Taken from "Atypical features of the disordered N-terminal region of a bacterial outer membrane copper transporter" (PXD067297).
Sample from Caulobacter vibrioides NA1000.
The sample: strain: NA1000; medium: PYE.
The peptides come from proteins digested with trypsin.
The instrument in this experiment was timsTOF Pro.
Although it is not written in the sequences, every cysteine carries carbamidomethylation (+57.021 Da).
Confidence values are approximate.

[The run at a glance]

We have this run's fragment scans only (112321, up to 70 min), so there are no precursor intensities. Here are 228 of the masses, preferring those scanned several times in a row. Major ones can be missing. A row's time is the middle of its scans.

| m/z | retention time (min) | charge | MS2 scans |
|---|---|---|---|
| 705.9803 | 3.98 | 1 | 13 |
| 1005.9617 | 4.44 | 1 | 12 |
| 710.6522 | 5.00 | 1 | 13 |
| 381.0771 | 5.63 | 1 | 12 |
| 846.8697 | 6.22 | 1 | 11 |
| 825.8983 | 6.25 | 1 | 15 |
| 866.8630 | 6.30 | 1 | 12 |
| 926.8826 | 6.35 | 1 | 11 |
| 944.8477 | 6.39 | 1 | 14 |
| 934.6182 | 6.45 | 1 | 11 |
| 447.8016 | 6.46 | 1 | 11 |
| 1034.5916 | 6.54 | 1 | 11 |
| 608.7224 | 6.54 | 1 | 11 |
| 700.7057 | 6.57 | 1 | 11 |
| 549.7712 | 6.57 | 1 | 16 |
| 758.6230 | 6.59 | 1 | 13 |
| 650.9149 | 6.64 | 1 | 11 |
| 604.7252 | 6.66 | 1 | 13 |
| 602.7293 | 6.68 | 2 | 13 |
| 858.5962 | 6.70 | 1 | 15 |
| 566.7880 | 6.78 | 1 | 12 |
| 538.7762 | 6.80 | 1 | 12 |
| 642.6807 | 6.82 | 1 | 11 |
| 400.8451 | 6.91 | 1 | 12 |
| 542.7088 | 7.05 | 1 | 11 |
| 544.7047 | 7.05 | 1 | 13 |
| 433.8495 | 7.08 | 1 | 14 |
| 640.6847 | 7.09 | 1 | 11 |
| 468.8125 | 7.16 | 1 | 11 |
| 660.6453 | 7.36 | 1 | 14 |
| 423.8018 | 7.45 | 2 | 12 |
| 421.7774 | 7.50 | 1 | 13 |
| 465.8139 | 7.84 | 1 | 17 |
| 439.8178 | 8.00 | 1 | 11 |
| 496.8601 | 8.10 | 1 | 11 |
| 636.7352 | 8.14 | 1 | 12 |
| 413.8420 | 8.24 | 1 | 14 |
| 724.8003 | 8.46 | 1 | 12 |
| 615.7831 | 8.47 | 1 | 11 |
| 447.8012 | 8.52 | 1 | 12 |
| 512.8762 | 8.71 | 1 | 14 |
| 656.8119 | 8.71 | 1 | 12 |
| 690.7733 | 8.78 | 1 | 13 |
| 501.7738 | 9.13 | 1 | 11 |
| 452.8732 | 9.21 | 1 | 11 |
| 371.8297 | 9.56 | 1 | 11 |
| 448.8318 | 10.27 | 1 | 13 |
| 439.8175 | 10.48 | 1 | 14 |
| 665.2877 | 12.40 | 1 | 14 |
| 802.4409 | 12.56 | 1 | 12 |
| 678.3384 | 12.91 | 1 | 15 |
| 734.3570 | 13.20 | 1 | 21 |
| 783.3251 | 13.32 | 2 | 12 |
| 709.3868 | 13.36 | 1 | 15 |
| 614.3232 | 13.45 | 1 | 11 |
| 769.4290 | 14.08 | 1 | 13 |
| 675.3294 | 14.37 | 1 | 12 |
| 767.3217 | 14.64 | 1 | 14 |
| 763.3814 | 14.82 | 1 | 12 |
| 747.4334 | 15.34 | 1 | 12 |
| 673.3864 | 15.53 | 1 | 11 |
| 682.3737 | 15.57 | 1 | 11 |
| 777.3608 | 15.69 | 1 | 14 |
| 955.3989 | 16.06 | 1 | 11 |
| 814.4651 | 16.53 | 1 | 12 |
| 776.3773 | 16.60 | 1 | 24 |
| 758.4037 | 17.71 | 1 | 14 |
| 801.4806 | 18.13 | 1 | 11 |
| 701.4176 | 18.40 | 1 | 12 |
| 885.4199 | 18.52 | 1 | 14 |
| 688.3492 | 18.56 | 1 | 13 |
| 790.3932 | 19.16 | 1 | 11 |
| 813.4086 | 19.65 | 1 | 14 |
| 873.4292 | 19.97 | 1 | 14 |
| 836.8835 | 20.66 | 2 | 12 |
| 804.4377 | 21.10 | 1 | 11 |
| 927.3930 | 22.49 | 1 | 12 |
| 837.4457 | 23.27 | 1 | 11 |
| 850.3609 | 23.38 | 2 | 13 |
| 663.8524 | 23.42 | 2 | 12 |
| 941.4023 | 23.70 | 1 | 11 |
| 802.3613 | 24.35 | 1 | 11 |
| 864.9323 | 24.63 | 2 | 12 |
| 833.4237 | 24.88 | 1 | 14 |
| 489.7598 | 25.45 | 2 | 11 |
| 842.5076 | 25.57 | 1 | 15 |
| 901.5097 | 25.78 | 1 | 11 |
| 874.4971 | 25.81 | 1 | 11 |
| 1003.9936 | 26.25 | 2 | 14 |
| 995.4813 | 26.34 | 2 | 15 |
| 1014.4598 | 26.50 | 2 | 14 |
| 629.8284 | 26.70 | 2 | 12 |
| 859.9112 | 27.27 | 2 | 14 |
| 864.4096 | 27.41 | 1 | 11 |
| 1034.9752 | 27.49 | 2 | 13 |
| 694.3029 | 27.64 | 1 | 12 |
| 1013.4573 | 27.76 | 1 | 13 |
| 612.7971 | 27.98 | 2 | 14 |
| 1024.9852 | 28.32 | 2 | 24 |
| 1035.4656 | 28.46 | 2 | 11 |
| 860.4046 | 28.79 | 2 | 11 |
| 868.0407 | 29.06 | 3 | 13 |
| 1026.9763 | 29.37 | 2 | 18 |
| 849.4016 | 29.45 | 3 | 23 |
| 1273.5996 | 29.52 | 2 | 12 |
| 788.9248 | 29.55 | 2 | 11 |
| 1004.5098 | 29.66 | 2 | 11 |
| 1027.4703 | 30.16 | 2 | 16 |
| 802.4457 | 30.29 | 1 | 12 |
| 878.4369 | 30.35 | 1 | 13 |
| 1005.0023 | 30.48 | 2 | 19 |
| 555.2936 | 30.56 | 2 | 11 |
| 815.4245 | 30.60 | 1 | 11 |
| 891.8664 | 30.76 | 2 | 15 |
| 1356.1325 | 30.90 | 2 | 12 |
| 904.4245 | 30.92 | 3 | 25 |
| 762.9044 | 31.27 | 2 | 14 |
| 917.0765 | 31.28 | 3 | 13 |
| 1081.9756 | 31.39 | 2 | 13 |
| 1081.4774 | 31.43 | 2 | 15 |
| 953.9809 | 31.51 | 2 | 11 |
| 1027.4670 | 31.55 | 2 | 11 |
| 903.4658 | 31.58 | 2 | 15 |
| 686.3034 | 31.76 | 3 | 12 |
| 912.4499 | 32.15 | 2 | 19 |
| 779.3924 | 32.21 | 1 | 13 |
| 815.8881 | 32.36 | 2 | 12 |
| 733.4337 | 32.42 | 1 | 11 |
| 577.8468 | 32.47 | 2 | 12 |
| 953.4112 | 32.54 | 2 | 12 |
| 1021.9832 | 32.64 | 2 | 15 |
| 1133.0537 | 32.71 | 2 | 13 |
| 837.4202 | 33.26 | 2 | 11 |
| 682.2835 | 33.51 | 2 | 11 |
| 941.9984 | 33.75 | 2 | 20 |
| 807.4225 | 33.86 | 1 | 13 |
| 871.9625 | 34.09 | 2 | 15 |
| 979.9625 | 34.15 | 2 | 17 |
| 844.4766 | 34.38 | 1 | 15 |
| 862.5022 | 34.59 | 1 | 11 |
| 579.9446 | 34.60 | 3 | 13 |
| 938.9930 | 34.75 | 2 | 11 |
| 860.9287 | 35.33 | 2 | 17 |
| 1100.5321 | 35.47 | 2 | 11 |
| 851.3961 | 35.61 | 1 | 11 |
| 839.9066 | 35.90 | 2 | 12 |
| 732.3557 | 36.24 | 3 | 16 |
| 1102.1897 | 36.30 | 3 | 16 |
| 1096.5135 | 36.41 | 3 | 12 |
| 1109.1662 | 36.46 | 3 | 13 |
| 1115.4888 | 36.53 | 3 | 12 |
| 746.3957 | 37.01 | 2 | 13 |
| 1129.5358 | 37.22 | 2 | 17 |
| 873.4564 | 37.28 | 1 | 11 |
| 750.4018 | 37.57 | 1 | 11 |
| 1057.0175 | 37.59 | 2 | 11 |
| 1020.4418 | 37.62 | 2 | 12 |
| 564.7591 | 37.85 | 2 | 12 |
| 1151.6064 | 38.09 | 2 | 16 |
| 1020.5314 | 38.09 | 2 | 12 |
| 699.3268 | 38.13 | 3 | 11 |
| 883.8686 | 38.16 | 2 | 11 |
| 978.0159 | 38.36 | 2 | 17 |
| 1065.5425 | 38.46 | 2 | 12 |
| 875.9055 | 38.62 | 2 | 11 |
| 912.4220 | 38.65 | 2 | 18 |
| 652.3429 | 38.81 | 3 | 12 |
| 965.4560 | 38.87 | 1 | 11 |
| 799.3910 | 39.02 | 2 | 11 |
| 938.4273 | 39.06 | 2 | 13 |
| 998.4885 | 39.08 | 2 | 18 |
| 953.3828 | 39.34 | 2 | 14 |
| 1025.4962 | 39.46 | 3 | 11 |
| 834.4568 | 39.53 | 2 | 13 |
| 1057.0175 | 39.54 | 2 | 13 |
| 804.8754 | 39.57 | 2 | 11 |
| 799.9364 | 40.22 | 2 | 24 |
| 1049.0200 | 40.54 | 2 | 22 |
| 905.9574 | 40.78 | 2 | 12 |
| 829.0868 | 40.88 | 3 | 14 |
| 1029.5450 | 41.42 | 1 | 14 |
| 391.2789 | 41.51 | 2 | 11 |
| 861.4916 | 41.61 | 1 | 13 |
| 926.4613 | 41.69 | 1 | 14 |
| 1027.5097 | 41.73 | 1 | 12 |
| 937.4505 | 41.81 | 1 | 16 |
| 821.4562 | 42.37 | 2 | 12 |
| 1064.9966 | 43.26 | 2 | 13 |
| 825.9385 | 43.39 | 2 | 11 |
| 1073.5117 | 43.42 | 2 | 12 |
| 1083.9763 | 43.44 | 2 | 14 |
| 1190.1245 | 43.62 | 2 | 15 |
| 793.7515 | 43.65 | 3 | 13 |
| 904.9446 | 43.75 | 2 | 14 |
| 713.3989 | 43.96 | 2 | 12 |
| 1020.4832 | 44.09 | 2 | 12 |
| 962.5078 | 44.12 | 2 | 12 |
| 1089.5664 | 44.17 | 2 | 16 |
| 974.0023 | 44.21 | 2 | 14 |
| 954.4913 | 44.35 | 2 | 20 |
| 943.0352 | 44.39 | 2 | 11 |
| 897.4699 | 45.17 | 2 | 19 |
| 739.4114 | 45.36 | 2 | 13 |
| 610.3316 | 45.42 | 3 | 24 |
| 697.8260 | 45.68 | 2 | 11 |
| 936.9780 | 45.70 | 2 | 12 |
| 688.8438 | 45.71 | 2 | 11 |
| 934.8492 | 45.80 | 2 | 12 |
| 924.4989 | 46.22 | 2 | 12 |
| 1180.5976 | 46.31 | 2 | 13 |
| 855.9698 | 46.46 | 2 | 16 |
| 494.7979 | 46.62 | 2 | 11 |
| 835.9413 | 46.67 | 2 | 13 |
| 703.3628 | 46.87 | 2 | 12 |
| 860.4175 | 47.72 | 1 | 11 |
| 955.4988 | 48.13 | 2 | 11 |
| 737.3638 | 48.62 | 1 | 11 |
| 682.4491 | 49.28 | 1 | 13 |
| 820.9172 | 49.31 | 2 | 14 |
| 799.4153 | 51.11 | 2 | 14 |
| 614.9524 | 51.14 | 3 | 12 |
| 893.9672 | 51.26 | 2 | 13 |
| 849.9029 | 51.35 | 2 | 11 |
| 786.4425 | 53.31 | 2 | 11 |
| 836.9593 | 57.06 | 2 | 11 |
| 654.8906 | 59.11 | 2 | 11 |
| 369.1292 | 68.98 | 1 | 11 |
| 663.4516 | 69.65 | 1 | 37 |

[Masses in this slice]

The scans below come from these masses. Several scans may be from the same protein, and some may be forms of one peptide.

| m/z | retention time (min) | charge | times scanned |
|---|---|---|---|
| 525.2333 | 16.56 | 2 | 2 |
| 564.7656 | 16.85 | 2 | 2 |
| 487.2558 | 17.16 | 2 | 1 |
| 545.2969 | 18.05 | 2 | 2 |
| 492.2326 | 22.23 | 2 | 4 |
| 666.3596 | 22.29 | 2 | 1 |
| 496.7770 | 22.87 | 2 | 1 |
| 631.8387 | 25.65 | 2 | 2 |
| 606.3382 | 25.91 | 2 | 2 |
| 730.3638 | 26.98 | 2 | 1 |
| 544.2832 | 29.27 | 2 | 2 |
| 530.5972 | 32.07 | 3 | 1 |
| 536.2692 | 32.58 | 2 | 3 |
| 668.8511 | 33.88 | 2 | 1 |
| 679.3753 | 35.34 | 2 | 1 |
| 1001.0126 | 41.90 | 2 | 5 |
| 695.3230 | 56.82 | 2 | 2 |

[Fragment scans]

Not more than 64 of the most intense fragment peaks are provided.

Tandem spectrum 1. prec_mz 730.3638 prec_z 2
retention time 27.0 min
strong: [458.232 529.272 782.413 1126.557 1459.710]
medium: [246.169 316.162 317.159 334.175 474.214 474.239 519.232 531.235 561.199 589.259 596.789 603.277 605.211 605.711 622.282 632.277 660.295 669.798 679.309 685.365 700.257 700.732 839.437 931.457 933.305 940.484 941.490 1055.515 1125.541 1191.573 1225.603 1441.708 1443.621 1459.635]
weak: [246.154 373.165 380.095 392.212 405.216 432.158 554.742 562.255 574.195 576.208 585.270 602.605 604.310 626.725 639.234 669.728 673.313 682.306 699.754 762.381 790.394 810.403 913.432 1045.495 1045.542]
Candidates:
1. FSVADTGPGVAPDAR (confidence 0.99)
Identified fragments:
1459.71,precursor
782.41,y8
1126.56,y12
529.27,y5
458.23,y4
1055.52,y11
660.30,b7-H2O
931.46,b10
941.49,y10 M+1
839.44,y9
940.48,y10
685.37,y7
316.16,b3-H2O
603.28,b6-H2O
334.18,b3
1225.60,y13
604.31,y13-H2O(2+)
913.43,b10-H2O
246.15,y2
405.22,b4

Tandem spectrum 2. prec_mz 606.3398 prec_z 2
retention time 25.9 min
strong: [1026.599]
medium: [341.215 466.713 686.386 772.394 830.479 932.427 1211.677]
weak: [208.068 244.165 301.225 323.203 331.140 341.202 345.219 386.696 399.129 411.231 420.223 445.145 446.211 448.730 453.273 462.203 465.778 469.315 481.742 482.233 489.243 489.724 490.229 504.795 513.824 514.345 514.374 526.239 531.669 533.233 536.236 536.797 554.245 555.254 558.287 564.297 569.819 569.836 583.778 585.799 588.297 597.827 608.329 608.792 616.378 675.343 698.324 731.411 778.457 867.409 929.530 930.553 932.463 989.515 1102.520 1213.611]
Candidates:
1. GQPVVDFKPPK (confidence 0.99)
Identified fragments:
1026.60,y9
341.22,y3
1211.68,precursor
830.48,y7
686.39,internal PVVDFK
504.80,y9-H2O(2+)
731.41,y6
244.17,y2
616.38,y5
597.83,precursor-NH3(2+)
469.32,y4
929.53,y8

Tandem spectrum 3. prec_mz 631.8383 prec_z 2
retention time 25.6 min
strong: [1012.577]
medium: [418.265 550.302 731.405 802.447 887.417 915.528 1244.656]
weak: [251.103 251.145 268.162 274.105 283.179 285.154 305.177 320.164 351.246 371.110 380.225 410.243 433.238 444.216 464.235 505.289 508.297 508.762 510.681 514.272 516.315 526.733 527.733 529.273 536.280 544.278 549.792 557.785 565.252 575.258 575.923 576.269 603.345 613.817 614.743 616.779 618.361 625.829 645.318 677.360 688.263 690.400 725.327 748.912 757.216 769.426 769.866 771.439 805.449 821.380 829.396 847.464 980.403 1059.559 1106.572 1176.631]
Candidates:
1. YSPLAQGQLTGK (confidence 0.99)
Identified fragments:
1012.58,y10
802.45,y8
915.53,y9
418.27,y4
550.30,y11(2+)
731.41,y7
514.27,b5-H2O
603.35,y6
410.24,internal PLAQ
320.16,a3
251.10,b2
305.18,y3
1059.56,b10

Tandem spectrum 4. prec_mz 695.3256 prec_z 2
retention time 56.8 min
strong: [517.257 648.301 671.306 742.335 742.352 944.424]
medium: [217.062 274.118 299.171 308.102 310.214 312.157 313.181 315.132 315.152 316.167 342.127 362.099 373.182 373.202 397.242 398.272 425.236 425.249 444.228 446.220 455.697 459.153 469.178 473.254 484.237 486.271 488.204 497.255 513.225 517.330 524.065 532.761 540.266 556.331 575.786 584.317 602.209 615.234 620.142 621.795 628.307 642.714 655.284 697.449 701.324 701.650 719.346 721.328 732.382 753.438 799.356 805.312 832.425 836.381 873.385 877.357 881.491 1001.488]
Candidates:
1. DMDPVLAMALGAGE (confidence 0.99)
Identified fragments:
517.26,y6
648.30,y7
742.35,b7
944.42,b9
671.31,b6
446.22,y5
362.10,b3
459.15,b4
873.39,b8
719.35,y8
299.17,internal LGAG
310.21,internal PVL
312.16,internal DPV
701.32,y8-H2O
832.43,y9
315.13,y4-H2O
316.17,internal LAM
425.24,internal DPVL

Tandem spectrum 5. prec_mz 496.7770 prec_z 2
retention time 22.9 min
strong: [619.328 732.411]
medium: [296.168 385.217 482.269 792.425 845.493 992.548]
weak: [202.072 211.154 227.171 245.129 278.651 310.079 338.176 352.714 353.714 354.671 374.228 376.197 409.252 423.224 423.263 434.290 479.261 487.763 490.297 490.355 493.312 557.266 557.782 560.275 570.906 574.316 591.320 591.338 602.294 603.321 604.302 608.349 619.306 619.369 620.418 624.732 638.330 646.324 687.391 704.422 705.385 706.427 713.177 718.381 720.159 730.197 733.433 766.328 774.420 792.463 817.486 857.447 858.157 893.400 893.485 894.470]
Candidates:
1. RVEPHLIE (confidence 0.95)
Identified fragments:
619.33,b5
732.41,b6
992.55,precursor
482.27,b4
845.49,b7
385.22,b3
591.34,a5
704.42,a6
374.23,y3
602.29,b5-NH3

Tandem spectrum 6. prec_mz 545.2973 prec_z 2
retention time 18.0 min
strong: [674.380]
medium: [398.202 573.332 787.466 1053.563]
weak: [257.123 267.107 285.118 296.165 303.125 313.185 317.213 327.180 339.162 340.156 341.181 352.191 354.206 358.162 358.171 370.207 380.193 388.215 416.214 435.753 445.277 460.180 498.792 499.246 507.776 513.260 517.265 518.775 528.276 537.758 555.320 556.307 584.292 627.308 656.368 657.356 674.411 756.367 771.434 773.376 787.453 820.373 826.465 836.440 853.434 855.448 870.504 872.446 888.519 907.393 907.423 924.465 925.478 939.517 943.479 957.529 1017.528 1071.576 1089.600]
Candidates:
1. GGSTITQQVAK (confidence 0.99)
Identified fragments:
674.38,y6
787.47,y7
573.33,y5
398.20,b5-H2O
445.28,y4
888.52,y8
388.22,a5
556.31,y5-NH3
285.12,b4-H2O
657.36,y6-NH3
257.12,internal QQ
957.53,y9-H2O
317.21,y3
303.13,b4
517.27,b6
656.37,y6-H2O
872.45,b9
507.78,y10-H2O(2+)
925.48,b10-H2O
943.48,b10
627.31,b7-H2O
358.17,internal TQQ
870.50,y8-H2O
435.75,y8-H2O(2+)
773.38,b8
499.25,b6-H2O
416.21,b5

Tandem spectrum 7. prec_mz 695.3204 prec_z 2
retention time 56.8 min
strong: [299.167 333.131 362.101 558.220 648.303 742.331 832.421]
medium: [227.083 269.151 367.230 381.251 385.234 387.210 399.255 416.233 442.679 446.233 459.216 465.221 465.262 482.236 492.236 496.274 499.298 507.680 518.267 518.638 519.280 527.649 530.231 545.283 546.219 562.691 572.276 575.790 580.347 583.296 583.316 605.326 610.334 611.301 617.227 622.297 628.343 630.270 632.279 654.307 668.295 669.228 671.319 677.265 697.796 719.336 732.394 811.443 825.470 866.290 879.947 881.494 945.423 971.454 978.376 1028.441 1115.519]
Same precursor as scan 4 and at about the same time. Recurring here: that scan's b3, b6, y7, y8 and y9.
Candidates:
1. DMDPVLAMALGAGE (confidence 0.50)
Identified fragments:
742.33,b7
648.30,y7
558.22,b5
362.10,b3
832.42,y9
719.34,y8
446.23,y5
671.32,b6
381.25,internal PVLA

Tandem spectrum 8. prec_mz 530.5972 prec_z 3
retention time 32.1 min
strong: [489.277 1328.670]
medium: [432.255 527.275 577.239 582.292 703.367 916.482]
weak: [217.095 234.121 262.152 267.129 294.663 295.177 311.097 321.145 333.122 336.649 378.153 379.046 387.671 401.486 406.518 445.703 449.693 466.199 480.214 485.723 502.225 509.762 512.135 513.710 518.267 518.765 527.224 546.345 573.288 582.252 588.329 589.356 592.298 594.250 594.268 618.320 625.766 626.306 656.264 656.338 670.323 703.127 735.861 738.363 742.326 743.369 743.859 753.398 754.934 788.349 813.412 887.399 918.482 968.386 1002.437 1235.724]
Candidates:
1. NFFQHGGVDVGGLSR (confidence 0.99)
Identified fragments:
489.28,y5
1328.67,y13
703.37,y7
527.28,y11(2+)
432.26,y4
582.29,y12-H2O(2+)
916.48,y10
1002.44,b9
887.40,b8
234.12,a2
738.36,y14(2+)
518.27,y11-H2O(2+)
518.77,y11-NH3(2+)
788.35,b7
262.15,y2

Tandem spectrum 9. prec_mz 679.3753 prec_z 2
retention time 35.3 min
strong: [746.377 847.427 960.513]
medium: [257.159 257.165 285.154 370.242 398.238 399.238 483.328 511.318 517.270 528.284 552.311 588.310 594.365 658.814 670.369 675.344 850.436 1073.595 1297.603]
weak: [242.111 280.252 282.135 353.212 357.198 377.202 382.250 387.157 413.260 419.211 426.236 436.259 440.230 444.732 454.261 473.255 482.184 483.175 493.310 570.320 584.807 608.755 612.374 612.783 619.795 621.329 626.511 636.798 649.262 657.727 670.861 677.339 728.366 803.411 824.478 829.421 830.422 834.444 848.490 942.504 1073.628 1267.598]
Candidates:
1. AGGVLLTASAIDGGR (confidence 0.99)
Identified fragments:
847.43,y9
960.51,y10
746.38,y8
675.34,y7
1073.60,y11
670.37,precursor-H2O(2+)
285.15,b4
517.27,y5
483.33,a6
370.24,a5
511.32,b6
257.16,a4
588.31,y6
398.24,b5
594.37,b7-H2O
612.37,b7
830.42,y9-H2O M+1
829.42,y9-H2O
670.86,precursor-NH3(2+)
493.31,b6-H2O
942.50,y10-H2O
387.16,y4-NH3
728.37,y8-H2O

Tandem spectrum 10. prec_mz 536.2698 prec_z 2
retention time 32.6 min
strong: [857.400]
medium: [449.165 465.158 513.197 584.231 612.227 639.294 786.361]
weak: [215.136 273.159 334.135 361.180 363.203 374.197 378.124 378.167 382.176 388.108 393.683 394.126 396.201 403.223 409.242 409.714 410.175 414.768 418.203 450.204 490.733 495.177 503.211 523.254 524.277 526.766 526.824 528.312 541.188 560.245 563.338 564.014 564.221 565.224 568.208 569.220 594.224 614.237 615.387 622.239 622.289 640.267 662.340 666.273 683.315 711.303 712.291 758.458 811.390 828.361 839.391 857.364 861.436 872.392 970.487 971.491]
Candidates:
1. TIAFDDYVK (confidence 0.99)
Identified fragments:
857.40,y7
786.36,y6
449.17,internal AFDD
639.29,y5
409.24,y3
524.28,y4
541.19,internal FDDY
839.39,y7-H2O
393.68,y6(2+)
378.12,internal FDD
970.49,y8
215.14,b2

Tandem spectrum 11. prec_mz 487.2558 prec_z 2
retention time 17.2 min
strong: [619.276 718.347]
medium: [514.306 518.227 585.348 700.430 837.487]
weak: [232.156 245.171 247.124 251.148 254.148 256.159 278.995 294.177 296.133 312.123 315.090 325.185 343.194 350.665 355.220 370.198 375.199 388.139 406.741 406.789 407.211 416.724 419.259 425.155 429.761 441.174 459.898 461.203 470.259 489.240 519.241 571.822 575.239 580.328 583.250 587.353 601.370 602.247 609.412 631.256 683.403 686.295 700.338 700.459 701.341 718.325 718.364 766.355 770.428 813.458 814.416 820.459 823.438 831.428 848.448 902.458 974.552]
Candidates:
1. AALVTGNDGR (confidence 0.99)
Identified fragments:
619.28,y6
718.35,y7
518.23,y5
831.43,y8
407.21,y8-H2O(2+)
602.25,y6-NH3
256.16,b3
700.34,y7-H2O
350.67,y7-H2O(2+)
902.46,y9
814.42,y8-NH3
461.20,y4

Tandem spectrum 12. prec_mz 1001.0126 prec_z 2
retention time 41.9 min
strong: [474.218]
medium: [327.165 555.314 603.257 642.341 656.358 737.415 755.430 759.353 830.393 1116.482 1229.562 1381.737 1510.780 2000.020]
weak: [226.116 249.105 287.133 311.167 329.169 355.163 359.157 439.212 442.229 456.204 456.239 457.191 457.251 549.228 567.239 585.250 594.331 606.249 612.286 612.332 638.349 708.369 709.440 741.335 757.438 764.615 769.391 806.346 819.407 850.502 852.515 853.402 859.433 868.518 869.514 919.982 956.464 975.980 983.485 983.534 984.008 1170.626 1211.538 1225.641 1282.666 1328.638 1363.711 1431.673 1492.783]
Candidates: no confident match

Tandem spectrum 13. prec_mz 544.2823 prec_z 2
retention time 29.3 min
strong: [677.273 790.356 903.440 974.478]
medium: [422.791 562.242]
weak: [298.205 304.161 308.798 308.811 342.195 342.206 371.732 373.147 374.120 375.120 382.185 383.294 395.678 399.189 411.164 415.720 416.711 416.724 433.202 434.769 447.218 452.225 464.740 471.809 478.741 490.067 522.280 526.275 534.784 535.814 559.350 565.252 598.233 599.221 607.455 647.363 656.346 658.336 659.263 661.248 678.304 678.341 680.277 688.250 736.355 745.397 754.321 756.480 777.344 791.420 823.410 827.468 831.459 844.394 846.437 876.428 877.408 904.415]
Candidates:
1. IALLDEEER (confidence 0.99)
Identified fragments:
677.27,y5
790.36,y6
903.44,y7
974.48,y8
562.24,y4
395.68,y6(2+)
304.16,y2
478.74,y8-H2O(2+)
452.23,y7(2+)
659.26,y5-H2O
374.12,internal DEE
433.20,y3

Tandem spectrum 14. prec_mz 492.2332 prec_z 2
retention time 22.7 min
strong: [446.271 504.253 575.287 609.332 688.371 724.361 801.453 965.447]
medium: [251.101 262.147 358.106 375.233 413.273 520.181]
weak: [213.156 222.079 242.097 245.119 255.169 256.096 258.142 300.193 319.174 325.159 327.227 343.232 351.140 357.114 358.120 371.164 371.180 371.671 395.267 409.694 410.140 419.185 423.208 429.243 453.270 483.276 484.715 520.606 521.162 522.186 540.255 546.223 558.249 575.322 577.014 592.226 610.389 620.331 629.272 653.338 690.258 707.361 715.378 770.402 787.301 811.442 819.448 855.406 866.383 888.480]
Candidates:
1. QMDYALSR (confidence 0.99)
Identified fragments:
724.36,y6
446.27,y4
609.33,y5
262.15,y2
520.18,b4-H2O
358.11,b3-NH3
375.23,y3
855.41,y7
429.24,y4-NH3
242.10,b2-H2O
521.16,b4-NH3

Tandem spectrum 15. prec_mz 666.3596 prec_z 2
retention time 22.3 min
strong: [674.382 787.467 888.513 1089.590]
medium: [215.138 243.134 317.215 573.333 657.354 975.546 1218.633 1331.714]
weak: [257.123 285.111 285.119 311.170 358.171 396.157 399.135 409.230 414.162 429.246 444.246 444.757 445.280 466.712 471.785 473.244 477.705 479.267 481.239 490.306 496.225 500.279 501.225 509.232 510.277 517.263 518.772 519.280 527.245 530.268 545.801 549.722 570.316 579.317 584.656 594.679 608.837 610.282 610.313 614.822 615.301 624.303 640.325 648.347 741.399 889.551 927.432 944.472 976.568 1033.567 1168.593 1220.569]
Compared with scan 6, the neutral mass is about 242.12 Da heavier. Shared peaks include that scan's y3, y4, y5, y6, y7 and y8.
Candidates:
1. LEGGSTITQQVAK (confidence 0.99)
Identified fragments:
1089.59,y11
674.38,y6
787.47,y7
888.51,y8
657.35,precursor-H2O(2+)
1331.71,precursor
975.55,y9
243.13,b2
1218.63,y12
573.33,y5
215.14,a2
317.22,y3
640.33,b7-H2O
527.25,b6-H2O
358.17,internal TQQ
444.76,y8(2+)
445.28,y4
1168.59,b12-NH3
479.27,y9-H2O(2+)
257.12,internal QQ
444.25,internal TITQ

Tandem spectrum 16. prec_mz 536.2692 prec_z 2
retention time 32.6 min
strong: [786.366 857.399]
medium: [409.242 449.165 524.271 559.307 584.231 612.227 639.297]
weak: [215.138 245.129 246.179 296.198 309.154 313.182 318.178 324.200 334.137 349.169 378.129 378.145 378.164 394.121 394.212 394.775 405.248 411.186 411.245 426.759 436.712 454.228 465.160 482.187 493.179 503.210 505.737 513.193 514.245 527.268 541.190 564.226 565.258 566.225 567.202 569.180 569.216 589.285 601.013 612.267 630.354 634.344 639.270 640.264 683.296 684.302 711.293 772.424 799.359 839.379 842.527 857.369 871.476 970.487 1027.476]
Same precursor as scan 10 and at about the same time. The peaks in common include that scan's b2, y3, y4, y5, y6, y7 and y8.
Candidates:
1. TIAFDDYVK (confidence 0.99)
Identified fragments:
857.40,y7
786.37,y6
449.17,internal AFDD
639.30,y5
409.24,y3
524.27,y4
541.19,internal FDDY
970.49,y8
378.13,internal FDD
334.14,internal AFD
394.12,internal DDY
215.14,b2
527.27,precursor-H2O(2+)
246.18,y2
378.16,internal DYV
839.38,y7-H2O

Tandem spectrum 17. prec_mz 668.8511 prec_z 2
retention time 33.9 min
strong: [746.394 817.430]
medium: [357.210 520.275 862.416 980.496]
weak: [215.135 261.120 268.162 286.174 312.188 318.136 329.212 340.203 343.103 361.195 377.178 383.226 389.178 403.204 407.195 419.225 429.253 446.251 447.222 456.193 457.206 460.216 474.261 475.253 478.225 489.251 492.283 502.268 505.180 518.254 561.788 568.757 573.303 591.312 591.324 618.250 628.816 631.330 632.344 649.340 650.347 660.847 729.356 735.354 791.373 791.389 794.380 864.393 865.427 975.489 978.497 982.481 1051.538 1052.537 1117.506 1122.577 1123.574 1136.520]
Candidates:
1. LTAAYAPFVNGGR (confidence 0.99)
Identified fragments:
746.39,y7
817.43,y8
980.50,y9
357.21,b4
520.28,b5
502.27,y5
573.30,b6-H2O
591.31,b6
268.16,b3-H2O
1123.57,y11 M+1
407.20,internal TAAY
1122.58,y11
377.18,internal AAYA
1052.54,y10 M+1
1051.54,y10
561.79,y11(2+)
286.17,b3
403.20,y4
649.34,y6
492.28,a5

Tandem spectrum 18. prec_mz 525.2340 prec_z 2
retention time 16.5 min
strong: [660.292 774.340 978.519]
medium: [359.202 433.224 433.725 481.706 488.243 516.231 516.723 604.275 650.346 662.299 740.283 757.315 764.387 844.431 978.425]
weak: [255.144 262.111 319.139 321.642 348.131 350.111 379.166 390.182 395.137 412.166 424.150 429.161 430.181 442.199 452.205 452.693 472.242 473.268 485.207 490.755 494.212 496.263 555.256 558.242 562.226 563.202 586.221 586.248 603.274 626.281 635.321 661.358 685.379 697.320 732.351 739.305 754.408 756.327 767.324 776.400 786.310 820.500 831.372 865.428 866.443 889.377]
Candidates:
1. AGFNGDESPR (confidence 0.99)
Identified fragments:
774.34,y7
660.29,y6
757.32,y7-NH3
359.20,y3
516.23,precursor-H2O(2+)
488.24,y4
516.72,precursor-NH3(2+)
978.43,y9
452.21,y8-H2O(2+)
603.27,y5
452.69,y8-NH3(2+)
379.17,y7-NH3(2+)
390.18,b4
321.64,y6-H2O(2+)
586.25,y5-NH3
319.14,internal GFN
429.16,internal DESP
255.14,y2-NH3
562.23,b6
756.33,y7-H2O

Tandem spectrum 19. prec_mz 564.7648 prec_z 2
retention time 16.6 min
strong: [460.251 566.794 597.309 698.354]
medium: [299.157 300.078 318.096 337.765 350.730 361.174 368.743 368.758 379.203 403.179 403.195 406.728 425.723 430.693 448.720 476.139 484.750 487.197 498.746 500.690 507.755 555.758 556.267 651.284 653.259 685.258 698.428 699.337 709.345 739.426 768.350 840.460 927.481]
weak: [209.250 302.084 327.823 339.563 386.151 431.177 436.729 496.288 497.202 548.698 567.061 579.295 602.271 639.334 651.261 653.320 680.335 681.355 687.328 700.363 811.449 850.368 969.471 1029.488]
Candidates:
1. DSDITHVEGR (confidence 0.99)
Identified fragments:
597.31,y5
698.35,y6
460.25,y4
300.08,b3-H2O
555.76,precursor-H2O(2+)
299.16,y5(2+)
651.28,b6-H2O
403.18,a4
768.35,b7
318.10,b3
498.75,y9-NH3(2+)
431.18,b4
579.30,y5-H2O
680.34,y6-H2O
811.45,y7

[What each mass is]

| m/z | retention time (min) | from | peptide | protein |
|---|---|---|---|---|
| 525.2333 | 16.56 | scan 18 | AGFNGDESPR | pbpY |
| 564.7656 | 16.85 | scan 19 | DSDITHVEGR | ychF |
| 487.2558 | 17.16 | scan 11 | AALVTGNDGR | pbpY |
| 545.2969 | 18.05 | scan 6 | GGSTITQQVAK | pbpY |
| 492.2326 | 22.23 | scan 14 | QMDYALSR | Tas protein (A0A0H3CEA3) |
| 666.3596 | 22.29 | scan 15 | LEGGSTITQQVAK | pbpY |
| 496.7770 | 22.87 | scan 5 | RVEPHLIE | pbpY |
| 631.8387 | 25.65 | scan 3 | YSPLAQGQLTGK | Tas protein (A0A0H3CEA3) |
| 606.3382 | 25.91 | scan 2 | GQPVVDFKPPK | pbpY |
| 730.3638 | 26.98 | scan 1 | FSVADTGPGVAPDAR | shkA |
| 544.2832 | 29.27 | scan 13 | IALLDEEER | ychF |
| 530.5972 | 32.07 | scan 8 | NFFQHGGVDVGGLSR | pbpY |
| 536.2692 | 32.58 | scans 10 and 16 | TIAFDDYVK | ychF |
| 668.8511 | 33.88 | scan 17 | LTAAYAPFVNGGR | pbpY |
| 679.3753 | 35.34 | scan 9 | AGGVLLTASAIDGGR | shkA |
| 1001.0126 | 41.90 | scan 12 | unlabelled | - |
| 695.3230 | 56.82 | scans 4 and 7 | DMDPVLAMALGAGE | pbpY |

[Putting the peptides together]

- Scans 1 and 9: 2 peptides of histidine kinase (shkA, A0A0H3C5A3). These scans cover residues 146-160 and 163-177 of its 514 residues.
- Scans 2, 4, 5, 6, 8, 11, 15, 17 and 18: 9 peptides of Penicillin-binding protein 1A (pbpY, A0A0H3C958). These scans cover residues 95-109, 124-136, 358-367, 544-557, 563-583, 606-615 and 715-725 of its 789 residues. Scan 7 may belong here too.
- Scans 3 and 14: 2 peptides of Tas protein (CCNA_03777, A0A0H3CEA3). These scans cover residues 35-42 and 237-248 of its 350 residues.
- Scans 10, 13, 16 and 19: 3 peptides of Ribosome-binding ATPase YchF (ychF, A0A0H3C709). These scans cover residues 110-119, 247-255 and 324-332 of its 366 residues.